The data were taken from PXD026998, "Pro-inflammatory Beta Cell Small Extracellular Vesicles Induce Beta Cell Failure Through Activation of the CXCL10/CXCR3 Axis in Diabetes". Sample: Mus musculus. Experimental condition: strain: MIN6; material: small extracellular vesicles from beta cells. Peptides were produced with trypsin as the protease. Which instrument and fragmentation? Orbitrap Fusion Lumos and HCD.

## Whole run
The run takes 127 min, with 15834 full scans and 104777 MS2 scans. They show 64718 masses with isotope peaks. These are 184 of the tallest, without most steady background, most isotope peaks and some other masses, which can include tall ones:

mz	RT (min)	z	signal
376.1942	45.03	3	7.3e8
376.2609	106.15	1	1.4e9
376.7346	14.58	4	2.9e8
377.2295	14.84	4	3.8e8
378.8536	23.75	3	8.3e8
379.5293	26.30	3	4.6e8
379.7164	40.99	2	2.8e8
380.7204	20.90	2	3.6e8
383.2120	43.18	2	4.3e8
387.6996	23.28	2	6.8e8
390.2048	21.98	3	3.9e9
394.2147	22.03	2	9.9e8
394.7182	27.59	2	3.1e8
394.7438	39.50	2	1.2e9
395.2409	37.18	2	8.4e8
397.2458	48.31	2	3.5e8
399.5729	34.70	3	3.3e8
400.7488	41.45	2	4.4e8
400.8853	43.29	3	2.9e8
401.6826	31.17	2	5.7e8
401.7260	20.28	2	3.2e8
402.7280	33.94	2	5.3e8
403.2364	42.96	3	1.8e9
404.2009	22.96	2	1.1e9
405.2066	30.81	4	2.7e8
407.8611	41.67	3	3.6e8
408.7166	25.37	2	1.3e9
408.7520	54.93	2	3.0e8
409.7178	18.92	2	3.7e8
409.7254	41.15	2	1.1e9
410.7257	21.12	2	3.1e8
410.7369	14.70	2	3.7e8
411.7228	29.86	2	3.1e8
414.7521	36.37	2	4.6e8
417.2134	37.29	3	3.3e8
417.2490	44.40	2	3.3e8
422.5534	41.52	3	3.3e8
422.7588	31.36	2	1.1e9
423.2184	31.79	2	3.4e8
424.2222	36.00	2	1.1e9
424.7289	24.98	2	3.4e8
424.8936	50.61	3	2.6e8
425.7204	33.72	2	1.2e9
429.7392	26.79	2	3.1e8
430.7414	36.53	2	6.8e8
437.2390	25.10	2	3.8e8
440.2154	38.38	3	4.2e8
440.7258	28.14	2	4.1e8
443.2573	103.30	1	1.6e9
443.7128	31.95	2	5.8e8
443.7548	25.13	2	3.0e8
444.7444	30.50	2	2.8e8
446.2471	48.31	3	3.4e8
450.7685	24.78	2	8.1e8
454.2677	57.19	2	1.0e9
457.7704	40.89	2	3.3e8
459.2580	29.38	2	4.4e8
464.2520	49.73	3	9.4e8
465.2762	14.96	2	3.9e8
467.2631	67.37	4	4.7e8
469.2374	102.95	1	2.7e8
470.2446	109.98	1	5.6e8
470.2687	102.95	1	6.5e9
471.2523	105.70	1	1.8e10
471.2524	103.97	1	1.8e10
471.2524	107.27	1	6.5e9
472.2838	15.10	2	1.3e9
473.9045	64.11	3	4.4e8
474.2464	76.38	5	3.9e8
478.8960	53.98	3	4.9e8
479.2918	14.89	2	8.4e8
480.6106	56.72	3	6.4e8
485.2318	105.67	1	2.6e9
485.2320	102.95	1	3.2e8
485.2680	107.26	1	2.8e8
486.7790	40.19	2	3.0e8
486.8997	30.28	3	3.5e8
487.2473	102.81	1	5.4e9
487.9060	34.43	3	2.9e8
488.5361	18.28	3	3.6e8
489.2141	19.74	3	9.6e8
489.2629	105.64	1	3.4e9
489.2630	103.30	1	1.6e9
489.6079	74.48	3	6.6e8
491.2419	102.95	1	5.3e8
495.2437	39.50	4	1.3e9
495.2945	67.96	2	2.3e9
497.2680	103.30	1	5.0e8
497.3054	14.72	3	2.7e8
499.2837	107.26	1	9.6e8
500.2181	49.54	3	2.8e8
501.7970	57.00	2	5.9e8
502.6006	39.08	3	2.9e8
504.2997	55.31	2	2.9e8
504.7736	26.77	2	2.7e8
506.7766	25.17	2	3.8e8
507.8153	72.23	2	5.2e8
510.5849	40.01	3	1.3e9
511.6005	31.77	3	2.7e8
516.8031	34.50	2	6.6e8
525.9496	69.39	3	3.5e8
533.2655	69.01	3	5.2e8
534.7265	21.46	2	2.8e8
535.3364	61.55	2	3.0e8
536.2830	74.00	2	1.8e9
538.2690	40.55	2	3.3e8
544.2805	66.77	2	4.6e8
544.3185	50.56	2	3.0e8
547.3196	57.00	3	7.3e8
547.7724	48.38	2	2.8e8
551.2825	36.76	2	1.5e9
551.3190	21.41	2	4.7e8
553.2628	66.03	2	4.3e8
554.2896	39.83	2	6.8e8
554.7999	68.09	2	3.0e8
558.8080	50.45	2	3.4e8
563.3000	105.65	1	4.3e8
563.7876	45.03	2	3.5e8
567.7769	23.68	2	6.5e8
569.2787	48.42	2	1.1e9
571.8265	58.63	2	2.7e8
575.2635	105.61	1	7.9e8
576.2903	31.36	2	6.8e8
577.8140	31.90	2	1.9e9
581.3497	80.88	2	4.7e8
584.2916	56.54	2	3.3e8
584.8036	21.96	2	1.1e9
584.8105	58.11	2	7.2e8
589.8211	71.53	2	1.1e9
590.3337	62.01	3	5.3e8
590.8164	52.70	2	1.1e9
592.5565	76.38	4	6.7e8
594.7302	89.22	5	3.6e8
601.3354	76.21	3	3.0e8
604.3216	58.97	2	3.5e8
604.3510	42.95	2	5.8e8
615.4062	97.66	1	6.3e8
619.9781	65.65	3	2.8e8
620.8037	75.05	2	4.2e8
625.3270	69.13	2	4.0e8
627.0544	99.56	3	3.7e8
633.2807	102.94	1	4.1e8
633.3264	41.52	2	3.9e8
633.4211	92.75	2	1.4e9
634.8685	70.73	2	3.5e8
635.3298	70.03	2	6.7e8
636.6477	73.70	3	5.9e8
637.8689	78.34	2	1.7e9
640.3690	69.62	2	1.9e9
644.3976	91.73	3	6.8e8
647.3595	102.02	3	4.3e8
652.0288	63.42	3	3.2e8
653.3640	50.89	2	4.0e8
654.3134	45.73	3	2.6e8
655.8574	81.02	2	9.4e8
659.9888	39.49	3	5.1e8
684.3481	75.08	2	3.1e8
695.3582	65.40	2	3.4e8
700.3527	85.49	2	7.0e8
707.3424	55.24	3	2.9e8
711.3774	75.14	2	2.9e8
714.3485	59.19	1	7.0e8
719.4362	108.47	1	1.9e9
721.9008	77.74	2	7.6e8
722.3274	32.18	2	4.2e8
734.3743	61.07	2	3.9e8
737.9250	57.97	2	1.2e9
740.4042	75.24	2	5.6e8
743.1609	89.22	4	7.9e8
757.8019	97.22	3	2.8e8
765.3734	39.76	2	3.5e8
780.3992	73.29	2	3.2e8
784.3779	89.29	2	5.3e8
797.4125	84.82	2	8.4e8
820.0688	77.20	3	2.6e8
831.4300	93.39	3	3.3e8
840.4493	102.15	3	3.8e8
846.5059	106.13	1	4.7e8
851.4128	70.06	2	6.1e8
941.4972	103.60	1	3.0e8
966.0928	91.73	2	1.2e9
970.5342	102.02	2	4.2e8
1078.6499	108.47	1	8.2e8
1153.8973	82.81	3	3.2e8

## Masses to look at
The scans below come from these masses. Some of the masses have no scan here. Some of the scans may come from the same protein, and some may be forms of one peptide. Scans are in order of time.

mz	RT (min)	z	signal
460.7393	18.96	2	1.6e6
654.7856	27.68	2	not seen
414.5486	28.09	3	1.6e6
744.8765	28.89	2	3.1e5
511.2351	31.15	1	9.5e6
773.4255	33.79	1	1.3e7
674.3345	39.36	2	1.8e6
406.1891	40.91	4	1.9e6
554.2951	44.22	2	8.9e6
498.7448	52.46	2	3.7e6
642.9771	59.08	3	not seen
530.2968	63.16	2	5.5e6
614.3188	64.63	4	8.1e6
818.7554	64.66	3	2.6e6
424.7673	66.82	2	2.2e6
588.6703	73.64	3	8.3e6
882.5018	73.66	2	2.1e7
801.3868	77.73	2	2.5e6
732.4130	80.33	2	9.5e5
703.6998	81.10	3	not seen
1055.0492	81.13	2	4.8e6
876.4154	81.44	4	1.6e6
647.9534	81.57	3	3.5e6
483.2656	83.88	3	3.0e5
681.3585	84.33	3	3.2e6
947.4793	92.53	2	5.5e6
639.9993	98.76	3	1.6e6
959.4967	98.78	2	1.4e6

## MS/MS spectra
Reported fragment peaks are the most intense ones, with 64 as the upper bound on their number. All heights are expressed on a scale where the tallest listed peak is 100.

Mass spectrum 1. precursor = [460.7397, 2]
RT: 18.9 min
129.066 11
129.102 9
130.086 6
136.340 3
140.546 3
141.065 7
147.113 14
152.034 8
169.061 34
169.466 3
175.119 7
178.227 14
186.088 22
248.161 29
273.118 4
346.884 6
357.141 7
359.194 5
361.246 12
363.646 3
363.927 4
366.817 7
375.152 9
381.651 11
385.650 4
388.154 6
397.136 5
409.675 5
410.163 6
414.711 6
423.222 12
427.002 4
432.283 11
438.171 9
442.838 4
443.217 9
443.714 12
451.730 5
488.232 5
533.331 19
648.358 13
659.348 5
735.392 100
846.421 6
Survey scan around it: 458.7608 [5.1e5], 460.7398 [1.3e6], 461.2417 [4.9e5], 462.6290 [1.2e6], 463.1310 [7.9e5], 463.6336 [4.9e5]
Peak identities:
147.113,y1
248.161,y2
361.246,y3
432.283,y4
533.331,y5
648.358,y6
735.392,y7
186.088,b2
273.118,b3
129.102,y1-H2O
130.086,y1-NH3
359.194,y7-H2O++
846.421,y8-NH3
423.222,y8-H2O++
169.061,b2-NH3
451.730,p-H2O++
375.152,int(SDTA)
Candidate: GQSDTAITK [99%]
From: DNA replication licensing factor MCM4 (Mcm4, P49717)

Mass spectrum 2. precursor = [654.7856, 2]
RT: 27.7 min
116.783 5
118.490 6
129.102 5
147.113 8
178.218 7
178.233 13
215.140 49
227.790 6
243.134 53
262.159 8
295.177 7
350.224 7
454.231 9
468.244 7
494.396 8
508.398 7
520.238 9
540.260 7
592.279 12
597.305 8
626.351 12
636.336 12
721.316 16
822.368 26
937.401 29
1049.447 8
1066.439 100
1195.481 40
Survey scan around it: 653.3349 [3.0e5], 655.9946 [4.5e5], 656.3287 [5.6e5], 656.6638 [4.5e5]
Peak identities:
147.113,y1
592.279,y5
721.316,y6
822.368,y7
937.401,y8
1066.439,y9
1195.481,y10
243.134,b2
129.102,y1-H2O
215.140,a2
Candidate: IEEDTENMAEK [99%]
From: Vacuolar protein sorting-associated protein 37B (Vps37b, Q8R0J7)

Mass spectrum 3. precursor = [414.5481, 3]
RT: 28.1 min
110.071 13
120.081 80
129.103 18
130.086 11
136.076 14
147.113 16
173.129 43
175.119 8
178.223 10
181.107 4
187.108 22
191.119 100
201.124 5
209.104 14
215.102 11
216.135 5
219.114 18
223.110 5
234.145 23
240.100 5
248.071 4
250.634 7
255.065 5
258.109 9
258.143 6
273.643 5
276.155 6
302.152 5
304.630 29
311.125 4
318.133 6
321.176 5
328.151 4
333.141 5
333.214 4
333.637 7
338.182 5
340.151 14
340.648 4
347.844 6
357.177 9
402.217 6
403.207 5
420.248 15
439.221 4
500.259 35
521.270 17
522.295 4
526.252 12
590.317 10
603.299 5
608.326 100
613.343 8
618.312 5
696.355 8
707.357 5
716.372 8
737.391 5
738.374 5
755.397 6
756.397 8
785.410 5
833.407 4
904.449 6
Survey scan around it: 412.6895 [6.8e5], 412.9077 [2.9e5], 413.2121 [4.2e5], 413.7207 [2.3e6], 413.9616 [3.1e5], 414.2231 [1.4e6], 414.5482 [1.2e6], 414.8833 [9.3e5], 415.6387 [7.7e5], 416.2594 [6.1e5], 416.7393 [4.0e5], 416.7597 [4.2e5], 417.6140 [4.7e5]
Peak identities:
147.113,y1
276.155,y2
439.221,y3
526.252,y4
696.355,y6
833.407,y7
904.449,y8
347.844,y9+++
201.124,b2
338.182,b3
273.643,b5++
603.299,b6
302.152,b6++
716.372,b7
402.217,b8++
129.103,y1-H2O
130.086,y1-NH3
258.143,y2-H2O
785.410,b8-H2O
173.129,a2
110.071,imm. H
136.076,imm. Y
Candidate: SLHAHGLSYEK [99%]

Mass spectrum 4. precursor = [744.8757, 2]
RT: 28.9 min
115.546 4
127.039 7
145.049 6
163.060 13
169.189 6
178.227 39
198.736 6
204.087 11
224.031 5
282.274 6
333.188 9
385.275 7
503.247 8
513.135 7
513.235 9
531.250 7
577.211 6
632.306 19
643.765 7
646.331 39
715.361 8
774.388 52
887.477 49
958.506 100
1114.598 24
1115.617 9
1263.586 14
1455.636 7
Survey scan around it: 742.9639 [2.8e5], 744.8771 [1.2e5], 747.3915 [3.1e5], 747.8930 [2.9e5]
Peak identities:
333.188,y3
646.331,y6
774.388,y7
887.477,y8
958.506,y9
1114.598,y11
531.250,b6
715.361,b8
513.235,b6-H2O
503.247,a6
Candidate: ASSEGVAIQGQQGTR [90%]
From: Nucleoporin 205 (Nup205, B9EJ54)

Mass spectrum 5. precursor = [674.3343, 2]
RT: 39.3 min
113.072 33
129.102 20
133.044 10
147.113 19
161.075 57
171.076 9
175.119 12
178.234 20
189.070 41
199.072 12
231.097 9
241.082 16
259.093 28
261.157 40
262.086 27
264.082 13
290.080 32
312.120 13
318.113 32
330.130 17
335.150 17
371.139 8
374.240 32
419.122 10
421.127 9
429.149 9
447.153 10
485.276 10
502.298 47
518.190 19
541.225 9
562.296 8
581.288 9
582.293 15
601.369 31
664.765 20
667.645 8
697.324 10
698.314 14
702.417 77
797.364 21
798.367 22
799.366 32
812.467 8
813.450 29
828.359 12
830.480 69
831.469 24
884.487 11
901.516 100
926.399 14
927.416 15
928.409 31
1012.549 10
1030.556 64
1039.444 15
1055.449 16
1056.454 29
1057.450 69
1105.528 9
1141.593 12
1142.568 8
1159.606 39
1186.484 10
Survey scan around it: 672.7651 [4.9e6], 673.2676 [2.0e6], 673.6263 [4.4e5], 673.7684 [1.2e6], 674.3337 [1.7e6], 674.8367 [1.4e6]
Peak identities:
147.113,y1
261.157,y2
374.240,y3
502.298,y4
601.369,y5
702.417,y6
830.480,y7
901.516,y8
1030.556,y9
1159.606,y10
189.070,b2
318.113,b3
447.153,b4
518.190,b5
129.102,y1-H2O
485.276,y4-NH3
812.467,y7-H2O
813.450,y7-NH3
884.487,y8-NH3
1012.549,y9-H2O
1141.593,y10-H2O
1142.568,y10-NH3
429.149,b4-H2O
828.359,b8-H2O
161.075,a2
231.097,int(EE-CO)
241.082,int(EE-H2O)
259.093,int(EE)
312.120,int(EEA-H2O)
330.130,int(EEA)
Candidate: GMEEAQTVQLNK [99%]
From: Vacuolar protein sorting-associated protein 37B (Vps37b, Q8R0J7)
Further peaks fit a co-eluting peptide: C[Carbamidomethyl]EEETDFVC[Carbamidomethyl]R (2+), giving y1 175.119, b2 290.080, y2 335.150, b3 419.122, y4 581.288, y6 797.364, y8 1055.449

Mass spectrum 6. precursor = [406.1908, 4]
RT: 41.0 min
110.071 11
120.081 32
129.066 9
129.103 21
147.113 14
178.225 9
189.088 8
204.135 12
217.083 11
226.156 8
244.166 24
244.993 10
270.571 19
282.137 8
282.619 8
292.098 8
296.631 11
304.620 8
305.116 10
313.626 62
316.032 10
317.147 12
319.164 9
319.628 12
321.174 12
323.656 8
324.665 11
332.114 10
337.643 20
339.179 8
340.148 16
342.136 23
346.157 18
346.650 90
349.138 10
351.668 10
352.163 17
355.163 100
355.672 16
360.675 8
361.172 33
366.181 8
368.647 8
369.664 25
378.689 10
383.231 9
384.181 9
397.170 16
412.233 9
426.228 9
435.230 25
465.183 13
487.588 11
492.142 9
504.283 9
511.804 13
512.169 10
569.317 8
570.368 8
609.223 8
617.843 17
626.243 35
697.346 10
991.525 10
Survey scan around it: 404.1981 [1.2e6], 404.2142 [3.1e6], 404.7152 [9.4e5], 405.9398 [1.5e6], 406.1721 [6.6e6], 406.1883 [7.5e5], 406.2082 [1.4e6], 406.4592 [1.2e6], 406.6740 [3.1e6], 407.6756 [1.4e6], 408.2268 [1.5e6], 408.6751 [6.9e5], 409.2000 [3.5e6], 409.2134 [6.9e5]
Peak identities: -
Candidate: no confident match

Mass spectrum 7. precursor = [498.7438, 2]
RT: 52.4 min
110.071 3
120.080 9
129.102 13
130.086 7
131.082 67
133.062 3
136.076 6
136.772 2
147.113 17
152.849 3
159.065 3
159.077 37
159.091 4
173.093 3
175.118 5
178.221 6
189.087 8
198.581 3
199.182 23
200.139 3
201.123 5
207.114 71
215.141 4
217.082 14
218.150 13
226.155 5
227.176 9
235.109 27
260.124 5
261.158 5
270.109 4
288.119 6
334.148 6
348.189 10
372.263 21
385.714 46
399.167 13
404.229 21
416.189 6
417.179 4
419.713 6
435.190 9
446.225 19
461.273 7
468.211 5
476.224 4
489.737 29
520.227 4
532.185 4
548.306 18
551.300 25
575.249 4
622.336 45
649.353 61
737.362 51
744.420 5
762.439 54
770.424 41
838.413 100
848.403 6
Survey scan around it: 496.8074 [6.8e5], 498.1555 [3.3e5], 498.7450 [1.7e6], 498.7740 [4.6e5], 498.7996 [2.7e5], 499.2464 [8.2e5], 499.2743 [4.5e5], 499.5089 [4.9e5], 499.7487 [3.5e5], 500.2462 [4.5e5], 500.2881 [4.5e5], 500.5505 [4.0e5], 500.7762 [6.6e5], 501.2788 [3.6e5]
Peak identities:
147.113,y1
218.150,y2
404.229,y3
551.300,y4
622.336,y5
737.362,y6
838.413,y7
419.713,y7++
159.077,b2
260.124,b3
129.102,y1-H2O
130.086,y1-NH3
200.139,y2-H2O
201.123,y2-NH3
446.225,y8-H2O++
575.249,b6-H2O
131.082,a2
489.737,p-H2O++
173.093,int(AT)
189.087,int(TD-CO)
217.082,int(TD)
270.109,int(ATD-H2O)
288.119,int(ATD)
435.190,int(TDAF)
120.080,imm. F
159.091,imm. W
Candidate: SATDAFWAK [99%]

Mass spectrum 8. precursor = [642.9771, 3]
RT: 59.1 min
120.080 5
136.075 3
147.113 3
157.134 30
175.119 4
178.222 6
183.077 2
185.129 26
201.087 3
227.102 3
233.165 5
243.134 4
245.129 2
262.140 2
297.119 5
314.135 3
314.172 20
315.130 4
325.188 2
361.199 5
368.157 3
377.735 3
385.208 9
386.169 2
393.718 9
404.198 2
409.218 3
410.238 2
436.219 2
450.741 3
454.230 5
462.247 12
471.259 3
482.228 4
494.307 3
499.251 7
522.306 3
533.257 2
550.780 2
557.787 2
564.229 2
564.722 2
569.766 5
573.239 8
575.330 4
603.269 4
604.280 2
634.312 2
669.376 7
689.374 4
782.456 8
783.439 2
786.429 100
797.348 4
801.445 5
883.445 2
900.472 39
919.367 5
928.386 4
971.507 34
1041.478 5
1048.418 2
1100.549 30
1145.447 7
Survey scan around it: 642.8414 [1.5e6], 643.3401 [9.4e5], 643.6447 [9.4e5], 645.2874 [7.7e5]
Peak identities:
147.113,y1
262.140,y2
603.269,y5
919.367,y8
1048.418,y9
1145.447,y10
573.239,y10++
669.376,b6
782.456,b7
564.229,y10-H2O++
564.722,y10-NH3++
233.165,a2
120.080,imm. F
Candidate: FISAHLIPESDNPEDDK [80%]
From: Semaphorin-3A (Sema3a, O08665), if the peptide is right

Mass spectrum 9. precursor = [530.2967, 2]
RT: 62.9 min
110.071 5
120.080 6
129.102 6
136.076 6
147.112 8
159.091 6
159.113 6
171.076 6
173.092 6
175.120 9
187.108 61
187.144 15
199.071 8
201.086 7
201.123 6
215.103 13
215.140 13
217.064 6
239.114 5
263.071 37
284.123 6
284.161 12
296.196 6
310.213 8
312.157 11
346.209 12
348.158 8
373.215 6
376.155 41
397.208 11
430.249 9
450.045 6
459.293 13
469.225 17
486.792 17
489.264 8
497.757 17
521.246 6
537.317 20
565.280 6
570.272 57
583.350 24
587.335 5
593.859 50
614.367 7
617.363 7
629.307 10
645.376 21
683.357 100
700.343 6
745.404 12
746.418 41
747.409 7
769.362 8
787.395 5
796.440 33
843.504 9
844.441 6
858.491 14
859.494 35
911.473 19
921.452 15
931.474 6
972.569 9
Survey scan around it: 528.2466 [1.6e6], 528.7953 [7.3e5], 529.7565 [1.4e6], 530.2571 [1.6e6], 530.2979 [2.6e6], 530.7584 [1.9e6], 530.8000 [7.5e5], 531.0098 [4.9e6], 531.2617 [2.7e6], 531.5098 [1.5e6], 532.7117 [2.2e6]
Peak identities:
147.112,y1
346.209,y3
459.293,y4
645.376,y5
746.418,y6
859.494,y7
430.249,y7++
201.086,b2
129.102,y1-H2O
397.208,b4-H2O
173.092,a2
159.091,imm. W
Candidate: EALTWLAQK [99%]

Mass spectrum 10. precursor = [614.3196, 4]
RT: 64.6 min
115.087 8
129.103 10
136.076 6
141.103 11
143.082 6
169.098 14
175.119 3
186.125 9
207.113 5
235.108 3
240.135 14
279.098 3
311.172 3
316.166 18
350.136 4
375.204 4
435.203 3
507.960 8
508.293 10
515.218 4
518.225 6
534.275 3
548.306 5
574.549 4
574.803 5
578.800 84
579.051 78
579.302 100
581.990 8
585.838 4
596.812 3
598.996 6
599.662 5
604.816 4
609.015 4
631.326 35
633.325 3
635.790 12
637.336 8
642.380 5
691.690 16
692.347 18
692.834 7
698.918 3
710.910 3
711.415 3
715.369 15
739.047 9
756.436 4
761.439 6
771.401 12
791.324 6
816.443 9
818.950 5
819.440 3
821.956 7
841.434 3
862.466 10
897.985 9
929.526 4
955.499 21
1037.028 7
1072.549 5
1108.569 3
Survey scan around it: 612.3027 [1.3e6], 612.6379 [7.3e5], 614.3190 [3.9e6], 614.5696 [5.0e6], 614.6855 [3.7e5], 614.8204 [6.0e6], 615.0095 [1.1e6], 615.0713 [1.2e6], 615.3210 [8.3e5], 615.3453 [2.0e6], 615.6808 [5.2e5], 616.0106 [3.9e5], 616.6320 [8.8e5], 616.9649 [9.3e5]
Peak identities:
175.119,y1
435.203,y3
534.275,y4
631.326,y5
316.166,y5++
816.443,y7
929.526,y8
585.838,y10++
642.380,y11++
710.910,y12++
761.439,y13++
507.960,y13+++
818.950,y14++
862.466,y15++
897.985,y16++
598.996,y16+++
955.499,y17++
637.336,y17+++
1037.028,y18++
691.690,y18+++
1072.549,y19++
715.369,y19+++
739.047,y20+++
771.401,y21+++
578.800,y21++++
143.082,b2
240.135,b3
311.172,b4
115.087,a2
350.136,int(AYD)
518.225,int(PAAYD)
136.076,imm. Y
508.293,y13+++ 13C
579.051,y21++++ 13C
579.302,y21++++ 13C2
711.415,y12++ 13C
Candidate: AAPAAYDASDTHLQILGKPVMER [99%]

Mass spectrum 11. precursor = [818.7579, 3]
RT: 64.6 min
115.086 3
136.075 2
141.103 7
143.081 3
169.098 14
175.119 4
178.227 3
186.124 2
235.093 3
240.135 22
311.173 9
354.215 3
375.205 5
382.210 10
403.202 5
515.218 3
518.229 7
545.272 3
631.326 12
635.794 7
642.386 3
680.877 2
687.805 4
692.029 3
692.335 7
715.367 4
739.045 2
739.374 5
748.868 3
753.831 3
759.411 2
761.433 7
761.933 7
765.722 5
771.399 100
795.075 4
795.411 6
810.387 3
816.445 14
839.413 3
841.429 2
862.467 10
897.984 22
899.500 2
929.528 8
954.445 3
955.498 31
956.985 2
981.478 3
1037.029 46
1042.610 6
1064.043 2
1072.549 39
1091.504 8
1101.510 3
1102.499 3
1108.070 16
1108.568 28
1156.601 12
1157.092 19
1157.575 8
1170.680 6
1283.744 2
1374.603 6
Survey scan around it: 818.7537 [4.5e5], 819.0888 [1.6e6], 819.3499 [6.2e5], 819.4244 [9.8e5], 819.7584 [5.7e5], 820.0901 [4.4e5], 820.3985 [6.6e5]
The same neutral mass as scan 10, at another charge and at about the same time. The peaks in common include that scan's y13++, y15++, y16++, y17++, y18++, y19++, y20+++ and y21+++.
Peak identities:
175.119,y1
631.326,y5
759.411,y6
816.445,y7
929.528,y8
1042.610,y9
1170.680,y10
1283.744,y11
642.386,y11++
761.433,y13++
862.467,y15++
897.984,y16++
955.498,y17++
1037.029,y18++
1072.549,y19++
1108.070,y20++
739.045,y20+++
1156.601,y21++
771.399,y21+++
795.075,y22+++
143.081,b2
240.135,b3
311.173,b4
382.210,b5
545.272,b6
1064.043,y19-NH3++
839.413,b17-H2O++
115.086,a2
354.215,a5
141.103,int(AP-CO)
169.098,int(AP)
186.124,int(GK)
403.202,int(PAAY)
518.229,int(PAAYD)
136.075,imm. Y
739.374,y20+++ 13C
761.933,y13++ 13C
795.411,y22+++ 13C
1108.568,y20++ 13C
Candidate: AAPAAYDASDTHLQILGKPVMER [99%]

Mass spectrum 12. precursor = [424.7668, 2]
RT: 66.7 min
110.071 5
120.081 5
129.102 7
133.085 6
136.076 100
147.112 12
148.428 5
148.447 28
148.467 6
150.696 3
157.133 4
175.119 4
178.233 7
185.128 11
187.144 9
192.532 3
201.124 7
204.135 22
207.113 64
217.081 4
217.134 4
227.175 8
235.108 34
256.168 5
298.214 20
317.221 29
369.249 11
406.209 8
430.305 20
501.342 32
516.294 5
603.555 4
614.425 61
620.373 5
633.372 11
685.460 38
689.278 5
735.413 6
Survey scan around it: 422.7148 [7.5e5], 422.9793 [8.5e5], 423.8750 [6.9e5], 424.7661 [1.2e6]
Peak identities:
147.112,y1
204.135,y2
317.221,y3
430.305,y4
501.342,y5
614.425,y6
685.460,y7
235.108,b2
129.102,y1-H2O
207.113,a2
157.133,int(AL-CO)
185.128,int(AL)
227.175,int(LL)
256.168,int(ALA)
298.214,int(LAL)
369.249,int(ALAL)
136.076,imm. Y
Candidate: YALALLGK [99%]

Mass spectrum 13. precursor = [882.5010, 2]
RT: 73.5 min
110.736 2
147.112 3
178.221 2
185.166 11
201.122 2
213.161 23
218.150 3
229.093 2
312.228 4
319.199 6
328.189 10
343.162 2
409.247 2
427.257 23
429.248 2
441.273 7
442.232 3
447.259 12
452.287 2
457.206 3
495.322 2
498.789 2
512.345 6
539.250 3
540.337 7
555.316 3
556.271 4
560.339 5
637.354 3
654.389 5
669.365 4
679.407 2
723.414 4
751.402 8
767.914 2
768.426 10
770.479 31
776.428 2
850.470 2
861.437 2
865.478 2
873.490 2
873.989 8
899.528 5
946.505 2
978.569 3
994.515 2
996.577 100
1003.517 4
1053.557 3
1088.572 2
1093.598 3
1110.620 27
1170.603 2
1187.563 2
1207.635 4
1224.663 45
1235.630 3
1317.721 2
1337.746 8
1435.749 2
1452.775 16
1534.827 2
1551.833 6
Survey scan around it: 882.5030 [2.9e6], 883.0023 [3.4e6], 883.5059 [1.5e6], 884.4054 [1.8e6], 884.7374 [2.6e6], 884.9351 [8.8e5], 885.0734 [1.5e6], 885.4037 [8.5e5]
Peak identities:
147.112,y1
218.150,y2
319.199,y3
447.259,y4
560.339,y5
770.479,y7
899.528,y8
996.577,y9
498.789,y9++
1110.620,y10
1224.663,y11
1337.746,y12
669.365,y12++
1452.775,y13
1551.833,y14
776.428,y14++
213.161,b2
312.228,b3
427.257,b4
540.337,b5
654.389,b6
768.426,b7
865.478,b8
994.515,b9
1317.721,b12
201.122,y2-NH3
429.248,y4-H2O
978.569,y9-H2O
1093.598,y10-NH3
1207.635,y11-NH3
1435.749,y13-NH3
1534.827,y14-NH3
767.914,y14-NH3++
409.247,b4-H2O
637.354,b6-NH3
751.402,b7-NH3
185.166,a2
512.345,a5
873.490,p-H2O++
873.989,p-NH3++
229.093,int(NN)
328.189,int(LVD)
343.162,int(DIN)
441.273,int(LVDI)
442.232,int(VDIN)
452.287,int(PLIQ)
457.206,int(DINN)
Candidate: VLVDINNPEPLIQTAK [99%]
From: T-complex protein 1 subunit epsilon (Cct5, P80316)

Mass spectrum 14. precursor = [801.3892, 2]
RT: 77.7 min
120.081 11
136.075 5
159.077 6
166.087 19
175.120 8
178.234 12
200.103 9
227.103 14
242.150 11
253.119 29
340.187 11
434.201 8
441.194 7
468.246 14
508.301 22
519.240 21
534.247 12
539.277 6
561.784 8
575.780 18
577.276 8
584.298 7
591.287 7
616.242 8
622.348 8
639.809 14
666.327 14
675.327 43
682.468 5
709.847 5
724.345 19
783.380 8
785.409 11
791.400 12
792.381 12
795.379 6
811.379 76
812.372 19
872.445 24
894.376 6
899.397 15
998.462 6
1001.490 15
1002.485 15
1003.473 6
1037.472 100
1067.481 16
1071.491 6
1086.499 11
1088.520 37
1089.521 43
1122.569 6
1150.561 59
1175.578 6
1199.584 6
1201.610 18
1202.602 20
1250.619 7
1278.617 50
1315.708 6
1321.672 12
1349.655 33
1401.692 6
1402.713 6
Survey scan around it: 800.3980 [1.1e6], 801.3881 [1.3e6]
Peak identities:
166.087,y1
253.119,y2
791.400,y7
577.276,b5
724.345,b6
811.379,b7
1037.472,b9
519.240,b9++
1150.561,b10
575.780,b10++
1278.617,b11
639.809,b11++
1349.655,b12
675.327,b12++
434.201,y4-H2O
666.327,b12-H2O++
709.847,b13-H2O++
783.380,a7
1122.569,a10
1250.619,a11
792.381,p-H2O++
159.077,int(AS)
200.103,int(QA)
227.103,int(PE)
242.150,int(LQ)
340.187,int(PEL)
468.246,int(PELQ)
120.081,imm. F
Candidate: RFGSEFSPELQASF [99%]

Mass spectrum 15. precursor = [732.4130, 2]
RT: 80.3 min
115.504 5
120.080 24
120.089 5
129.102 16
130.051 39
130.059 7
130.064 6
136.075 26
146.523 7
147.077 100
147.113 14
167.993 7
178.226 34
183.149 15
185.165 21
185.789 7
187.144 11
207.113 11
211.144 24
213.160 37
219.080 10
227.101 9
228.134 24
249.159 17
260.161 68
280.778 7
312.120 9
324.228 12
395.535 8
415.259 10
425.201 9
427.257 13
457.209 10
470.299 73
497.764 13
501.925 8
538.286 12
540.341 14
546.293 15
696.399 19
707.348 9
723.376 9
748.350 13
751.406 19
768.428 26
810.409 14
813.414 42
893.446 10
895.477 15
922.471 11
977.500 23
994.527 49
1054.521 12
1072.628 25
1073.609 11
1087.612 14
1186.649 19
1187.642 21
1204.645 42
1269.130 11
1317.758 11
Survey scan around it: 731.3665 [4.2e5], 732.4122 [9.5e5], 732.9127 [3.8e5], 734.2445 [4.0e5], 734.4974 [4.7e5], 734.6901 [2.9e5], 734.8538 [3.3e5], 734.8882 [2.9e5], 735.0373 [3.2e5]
Relative to scan 13, this peptide measures about 300.18 Da lighter. Recurring here: that scan's b2, b4, b5, b7 and b9. Moved by the same mass: scan 13's y4 to 147.077 (y1 here), y5 to 260.161 (y2 here), y7 to 470.299 (y4 here), y9 to 696.399 (y6 here).
Peak identities:
147.077,y1
260.161,y2
470.299,y4
696.399,y6
213.160,b2
427.257,b4
540.341,b5
768.428,b7
994.527,b9
1317.758,b12
130.051,y1-NH3
751.406,b7-NH3
977.500,b9-NH3
1186.649,b11-H2O
1187.642,b11-NH3
185.165,a2
183.149,int(PL-CO)
211.144,int(PL)
227.101,int(PE)
228.134,int(IN)
324.228,int(PLI)
457.209,int(DINN)
Candidate: VLVDINNPEPLIQ [99%]
From: T-complex protein 1 subunit epsilon (Cct5, P80316)

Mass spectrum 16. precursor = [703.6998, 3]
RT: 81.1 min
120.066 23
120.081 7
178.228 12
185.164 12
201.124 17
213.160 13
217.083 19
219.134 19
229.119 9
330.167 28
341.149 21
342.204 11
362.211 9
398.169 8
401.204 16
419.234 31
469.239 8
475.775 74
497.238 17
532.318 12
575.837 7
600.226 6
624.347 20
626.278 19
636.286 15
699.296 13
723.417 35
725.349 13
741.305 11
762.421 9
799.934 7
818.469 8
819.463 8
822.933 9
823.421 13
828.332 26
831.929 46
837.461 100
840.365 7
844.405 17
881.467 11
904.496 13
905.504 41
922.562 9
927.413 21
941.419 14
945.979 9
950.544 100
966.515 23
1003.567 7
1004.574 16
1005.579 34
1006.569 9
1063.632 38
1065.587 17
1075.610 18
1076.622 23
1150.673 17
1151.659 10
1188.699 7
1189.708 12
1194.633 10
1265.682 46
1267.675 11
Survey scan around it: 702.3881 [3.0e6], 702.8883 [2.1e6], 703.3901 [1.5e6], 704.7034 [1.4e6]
Peak identities:
120.066,y1
219.134,y2
844.405,y8
624.347,b5
723.417,b6
362.211,b6++
837.461,b7
419.234,b7++
950.544,b8
475.775,b8++
1063.632,b9
532.318,b9++
1150.673,b10
575.837,b10++
1265.682,b11
831.929,b15++
881.467,b16++
945.979,b17++
201.124,y2-H2O
330.167,y3-H2O
941.419,y9-H2O
822.933,b15-H2O++
823.421,b15-NH3++
185.164,int(LV-CO)
213.160,int(LV)
229.119,int(VE)
341.149,int(PDQ)
342.204,int(ELV)
398.169,int(PDQG)
497.238,int(PDQGV)
626.278,int(PDQGVE)
Candidate: RPQELVNLLSDPDQGVEVT [99%]

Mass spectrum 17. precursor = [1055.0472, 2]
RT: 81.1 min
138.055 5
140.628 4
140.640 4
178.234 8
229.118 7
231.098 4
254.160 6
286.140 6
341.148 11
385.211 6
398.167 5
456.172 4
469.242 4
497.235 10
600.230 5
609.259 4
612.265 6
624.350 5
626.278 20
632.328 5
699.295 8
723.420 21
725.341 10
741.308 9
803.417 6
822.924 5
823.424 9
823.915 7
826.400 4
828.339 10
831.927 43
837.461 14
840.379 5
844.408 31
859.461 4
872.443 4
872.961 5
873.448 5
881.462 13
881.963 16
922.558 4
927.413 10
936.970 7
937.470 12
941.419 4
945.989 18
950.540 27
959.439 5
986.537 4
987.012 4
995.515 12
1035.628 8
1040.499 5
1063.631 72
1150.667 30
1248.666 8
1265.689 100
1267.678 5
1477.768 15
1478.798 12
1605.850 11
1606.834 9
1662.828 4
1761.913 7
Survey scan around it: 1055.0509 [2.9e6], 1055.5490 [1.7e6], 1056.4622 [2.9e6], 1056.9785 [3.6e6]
Same neutral mass as scan 16, in a different charge state and at about the same time. The peaks in common include that scan's b8, b9, b10, b11, b15++, b16++, b17++ and y8.
Peak identities:
632.328,y6
844.408,y8
959.439,y9
254.160,b2
624.350,b5
723.420,b6
837.461,b7
950.540,b8
1063.631,b9
1150.667,b10
1265.689,b11
1477.768,b13
1605.850,b14
803.417,b14++
1662.828,b15
831.927,b15++
1761.913,b16
881.462,b16++
945.989,b17++
995.515,b18++
826.400,y8-H2O
941.419,y9-H2O
1248.666,b11-NH3
822.924,b15-H2O++
823.424,b15-NH3++
872.443,b16-H2O++
872.961,b16-NH3++
936.970,b17-H2O++
937.470,b17-NH3++
987.012,b18-NH3++
1035.628,a9
229.118,int(VE)
286.140,int(GVE)
341.148,int(PDQ)
385.211,int(GVEV)
398.167,int(PDQG)
456.172,int(DPDQ)
497.235,int(PDQGV)
626.278,int(PDQGVE)
881.963,b16++ 13C
Candidate: RPQELVNLLSDPDQGVEVT [99%]

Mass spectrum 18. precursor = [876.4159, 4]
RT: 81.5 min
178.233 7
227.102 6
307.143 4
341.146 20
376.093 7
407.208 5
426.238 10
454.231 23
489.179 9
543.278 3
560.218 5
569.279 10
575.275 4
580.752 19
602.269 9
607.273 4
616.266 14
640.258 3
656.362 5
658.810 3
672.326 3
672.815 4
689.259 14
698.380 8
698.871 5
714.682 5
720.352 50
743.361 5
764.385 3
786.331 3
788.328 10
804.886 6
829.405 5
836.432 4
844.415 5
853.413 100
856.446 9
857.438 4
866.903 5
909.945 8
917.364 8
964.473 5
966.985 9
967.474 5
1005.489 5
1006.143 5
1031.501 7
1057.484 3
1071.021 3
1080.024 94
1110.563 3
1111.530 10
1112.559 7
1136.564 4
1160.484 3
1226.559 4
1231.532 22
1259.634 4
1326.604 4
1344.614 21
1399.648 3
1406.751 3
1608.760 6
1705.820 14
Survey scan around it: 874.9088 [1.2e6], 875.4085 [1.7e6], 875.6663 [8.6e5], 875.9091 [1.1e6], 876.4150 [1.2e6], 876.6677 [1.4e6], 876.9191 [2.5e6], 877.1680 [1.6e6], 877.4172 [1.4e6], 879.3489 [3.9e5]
Peak identities:
307.143,y2
1111.530,y9
1226.559,y10
1608.760,y14
804.886,y14++
1705.820,y15
853.413,y15++
569.279,y15+++
909.945,y16++
966.985,y17++
1031.501,y18++
1080.024,y19++
720.352,y19+++
1136.564,y20++
1005.489,y27+++
376.093,b3
489.179,b4
560.218,b5
689.259,b6
788.328,b7
917.364,b8
1160.484,b10
580.752,b10++
1231.532,b11
616.266,b11++
1344.614,b12
672.815,b12++
844.415,y15-H2O++
1071.021,y19-H2O++
607.273,b11-H2O++
1326.604,b12-H2O
227.102,int(PE)
341.146,int(PEN)
454.231,int(IPEN)
Candidate: SHC[Trioxidation]IAEVEKDAIPENLPPLTADFAEDKDVC[Carbamidomethyl]K [85%]

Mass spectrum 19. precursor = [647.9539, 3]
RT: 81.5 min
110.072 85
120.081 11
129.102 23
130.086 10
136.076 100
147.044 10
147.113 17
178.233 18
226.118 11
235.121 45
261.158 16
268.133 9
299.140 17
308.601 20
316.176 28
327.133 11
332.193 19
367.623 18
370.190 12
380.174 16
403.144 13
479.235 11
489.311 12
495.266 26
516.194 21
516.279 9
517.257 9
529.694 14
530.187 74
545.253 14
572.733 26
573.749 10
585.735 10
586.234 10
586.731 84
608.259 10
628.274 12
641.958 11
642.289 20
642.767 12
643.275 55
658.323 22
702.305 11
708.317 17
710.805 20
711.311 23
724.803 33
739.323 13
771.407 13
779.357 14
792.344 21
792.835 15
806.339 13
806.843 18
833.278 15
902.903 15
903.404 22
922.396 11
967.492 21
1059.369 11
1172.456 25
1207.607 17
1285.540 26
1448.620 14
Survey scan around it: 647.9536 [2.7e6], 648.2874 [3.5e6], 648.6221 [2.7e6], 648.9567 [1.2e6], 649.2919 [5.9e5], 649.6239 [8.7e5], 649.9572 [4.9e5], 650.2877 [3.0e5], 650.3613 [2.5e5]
Peak identities:
147.113,y1
261.158,y2
332.193,y3
495.266,y4
658.323,y5
771.407,y6
902.903,y14++
235.121,b2
545.253,b4
708.317,b5
779.357,b6
529.694,b8++
586.234,b9++
642.767,b10++
129.102,y1-H2O
130.086,y1-NH3
573.749,y9-NH3++
380.174,b3-H2O
370.190,a3
517.257,a4
641.958,p-H2O+++
642.289,p-NH3+++
479.235,int(FYAP)
110.072,imm. H
120.081,imm. F
136.076,imm. Y
903.404,y14++ 13C
Candidate: HPYFYAPELLYYANK, carrying an iron(III) ion in place of three protons (+52.911 Da) at an undetermined site [90%]

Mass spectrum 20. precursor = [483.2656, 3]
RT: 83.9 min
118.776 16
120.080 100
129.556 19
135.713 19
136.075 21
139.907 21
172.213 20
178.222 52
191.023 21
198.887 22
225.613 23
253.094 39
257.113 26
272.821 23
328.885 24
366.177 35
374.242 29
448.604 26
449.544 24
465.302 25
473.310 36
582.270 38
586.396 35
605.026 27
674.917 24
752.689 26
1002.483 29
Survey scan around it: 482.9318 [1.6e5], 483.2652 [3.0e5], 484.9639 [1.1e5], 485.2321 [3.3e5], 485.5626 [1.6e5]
Peak identities:
374.242,y3
473.310,y4
586.396,y5
253.094,b2
366.177,b3
582.270,b5-H2O
120.080,imm. F
Candidate: DHIFSFNLVNIK picked at isotope +1 [90%]
From: Semaphorin-3A (Sema3a, O08665)

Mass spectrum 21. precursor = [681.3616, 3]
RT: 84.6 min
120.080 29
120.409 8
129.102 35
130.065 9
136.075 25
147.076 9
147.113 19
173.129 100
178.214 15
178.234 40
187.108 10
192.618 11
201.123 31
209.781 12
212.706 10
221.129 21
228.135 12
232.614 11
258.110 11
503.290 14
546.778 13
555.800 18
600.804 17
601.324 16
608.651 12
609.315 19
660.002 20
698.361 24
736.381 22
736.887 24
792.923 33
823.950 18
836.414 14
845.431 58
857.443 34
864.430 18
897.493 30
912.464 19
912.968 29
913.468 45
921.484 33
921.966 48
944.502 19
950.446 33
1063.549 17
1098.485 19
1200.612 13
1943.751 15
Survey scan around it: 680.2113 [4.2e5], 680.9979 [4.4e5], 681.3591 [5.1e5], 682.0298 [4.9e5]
Peak identities:
147.113,y1
1063.549,y10
1200.612,y11
600.804,y11++
736.381,y14++
792.923,y15++
857.443,y16++
921.484,y17++
201.123,b2
129.102,y1-H2O
912.464,y17-H2O++
912.968,y17-NH3++
173.129,a2
258.110,int(GAE)
736.887,y14++ 13C
913.468,y17-NH3++ 13C
Candidate: SLQELLSAHSLSSWGAEVK [90%]
From: a variant or close relative of Poly [ADP-ribose] polymerase 1 (Parp1, P11103)

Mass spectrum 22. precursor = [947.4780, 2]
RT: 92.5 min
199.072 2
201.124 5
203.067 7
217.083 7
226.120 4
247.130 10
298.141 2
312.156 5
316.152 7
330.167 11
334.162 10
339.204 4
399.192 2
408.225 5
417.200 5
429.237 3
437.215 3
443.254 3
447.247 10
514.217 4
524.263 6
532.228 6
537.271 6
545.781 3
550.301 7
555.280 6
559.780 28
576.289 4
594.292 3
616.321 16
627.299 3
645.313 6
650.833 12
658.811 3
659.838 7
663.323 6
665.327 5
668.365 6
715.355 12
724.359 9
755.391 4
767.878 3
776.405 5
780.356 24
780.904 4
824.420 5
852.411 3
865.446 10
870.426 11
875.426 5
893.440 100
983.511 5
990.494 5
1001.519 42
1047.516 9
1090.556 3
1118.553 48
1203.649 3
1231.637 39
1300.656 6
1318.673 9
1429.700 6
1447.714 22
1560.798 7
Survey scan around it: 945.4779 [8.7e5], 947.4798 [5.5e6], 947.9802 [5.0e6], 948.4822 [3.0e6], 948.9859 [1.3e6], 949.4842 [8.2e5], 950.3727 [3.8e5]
Peak identities:
247.130,y2
334.162,y3
447.247,y4
576.289,y5
663.323,y6
776.405,y7
1001.519,y10
437.215,b4
550.301,b5
665.327,b6
780.356,b7
893.440,b8
990.494,b9
1047.516,b10
524.263,b10++
1118.553,b11
559.780,b11++
1231.637,b12
616.321,b12++
1318.673,b13
659.838,b13++
1447.714,b14
724.359,b14++
1560.798,b15
780.904,b15++
824.420,b16++
316.152,y3-H2O
429.237,y4-H2O
645.313,y6-H2O
983.511,y10-H2O
875.426,b8-H2O
1300.656,b13-H2O
650.833,b13-H2O++
1429.700,b14-H2O
715.355,b14-H2O++
865.446,a8
1090.556,a11
1203.649,a12
199.072,int(SE-H2O)
201.124,int(LS)
203.067,int(SD)
217.083,int(SE)
226.120,int(PGA)
312.156,int(LSE-H2O)
330.167,int(LSE)
339.204,int(LPGA)
417.200,int(SELS)
443.254,int(LSEL)
555.280,int(PGALSE)
Candidate: AVEHLDDLPGALSELSDL [99%]

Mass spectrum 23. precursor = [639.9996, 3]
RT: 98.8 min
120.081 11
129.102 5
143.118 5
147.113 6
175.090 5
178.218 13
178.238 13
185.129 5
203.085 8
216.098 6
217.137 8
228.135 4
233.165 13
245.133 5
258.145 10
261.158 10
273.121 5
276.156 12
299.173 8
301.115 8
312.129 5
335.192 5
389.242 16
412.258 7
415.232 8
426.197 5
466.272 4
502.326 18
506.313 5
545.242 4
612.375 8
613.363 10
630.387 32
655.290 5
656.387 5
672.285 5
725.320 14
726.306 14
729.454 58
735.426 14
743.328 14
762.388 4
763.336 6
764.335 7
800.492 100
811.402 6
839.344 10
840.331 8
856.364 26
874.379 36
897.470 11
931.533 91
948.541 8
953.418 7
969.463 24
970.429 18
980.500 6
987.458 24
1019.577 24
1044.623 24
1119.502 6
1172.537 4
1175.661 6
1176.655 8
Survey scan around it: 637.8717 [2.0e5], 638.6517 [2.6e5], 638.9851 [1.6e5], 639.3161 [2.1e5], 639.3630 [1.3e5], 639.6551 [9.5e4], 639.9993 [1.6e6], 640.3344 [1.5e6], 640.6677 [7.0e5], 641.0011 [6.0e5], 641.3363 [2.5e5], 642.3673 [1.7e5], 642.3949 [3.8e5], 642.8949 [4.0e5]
Peak identities:
147.113,y1
276.156,y2
389.242,y3
502.326,y4
630.387,y5
729.454,y6
800.492,y7
931.533,y8
466.272,y8++
1044.623,y9
1175.661,y10
216.098,b3
672.285,b7
743.328,b8
874.379,b9
987.458,b10
129.102,y1-H2O
258.145,y2-H2O
612.375,y5-H2O
613.363,y5-NH3
312.129,b4-H2O
426.197,b5-NH3
725.320,b8-H2O
726.306,b8-NH3
856.364,b9-H2O
969.463,b10-H2O
970.429,b10-NH3
175.090,int(AM-CO)
203.085,int(AM)
217.137,int(ML-CO)
228.135,int(NI)
245.133,int(ML)
273.121,int(GTN)
299.173,int(AVQ)
301.115,int(NDA)
412.258,int(AVQL)
1176.655,y10 13C
Candidate: GGTNINDAMLMAVQLLEK [99%]

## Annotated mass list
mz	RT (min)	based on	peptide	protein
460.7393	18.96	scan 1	GQSDTAITK	Mcm4
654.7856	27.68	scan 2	IEEDTENMAEK	Vps37b
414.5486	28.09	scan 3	SLHAHGLSYEK	-
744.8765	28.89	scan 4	ASSEGVAIQGQQGTR	Nup205
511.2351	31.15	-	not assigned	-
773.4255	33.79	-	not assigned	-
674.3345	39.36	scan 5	GMEEAQTVQLNK	Vps37b
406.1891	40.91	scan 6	not assigned	-
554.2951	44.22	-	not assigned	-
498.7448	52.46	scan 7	SATDAFWAK	-
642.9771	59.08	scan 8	FISAHLIPESDNPEDDK (uncertain)	Sema3a, if the peptide is right
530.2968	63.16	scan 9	EALTWLAQK	-
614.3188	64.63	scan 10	AAPAAYDASDTHLQILGKPVMER	-
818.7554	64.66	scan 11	AAPAAYDASDTHLQILGKPVMER	-
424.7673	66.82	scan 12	YALALLGK	-
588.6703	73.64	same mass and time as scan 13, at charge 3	VLVDINNPEPLIQTAK	Cct5
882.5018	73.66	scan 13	VLVDINNPEPLIQTAK	Cct5
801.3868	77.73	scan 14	RFGSEFSPELQASF	-
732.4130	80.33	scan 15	VLVDINNPEPLIQ	Cct5
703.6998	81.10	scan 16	RPQELVNLLSDPDQGVEVT	-
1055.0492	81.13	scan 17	RPQELVNLLSDPDQGVEVT	-
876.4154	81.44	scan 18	SHC[Trioxidation]IAEVEKDAIPENLPPLTADFAEDKDVC[Carbamidomethyl]K	-
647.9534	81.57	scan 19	HPYFYAPELLYYANK with an iron(III) ion in place of three protons (+52.911 Da); the site is not settled	-
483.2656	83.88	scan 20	DHIFSFNLVNIK picked at isotope +1	Sema3a
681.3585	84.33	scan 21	SLQELLSAHSLSSWGAEVK	a variant or close relative of Parp1
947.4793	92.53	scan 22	AVEHLDDLPGALSELSDL	-
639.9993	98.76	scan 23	GGTNINDAMLMAVQLLEK	-
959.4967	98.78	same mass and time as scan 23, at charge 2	GGTNINDAMLMAVQLLEK	-

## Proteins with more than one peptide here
- Scans 2 and 5: 2 peptides of Vacuolar protein sorting-associated protein 37B (Vps37b, Q8R0J7). These scans cover residues 34-45 and 117-127 of its 285 residues.
- Scans 13 and 15: 2 peptides of T-complex protein 1 subunit epsilon (Cct5, P80316). These scans cover residues 155-170 of its 541 residues.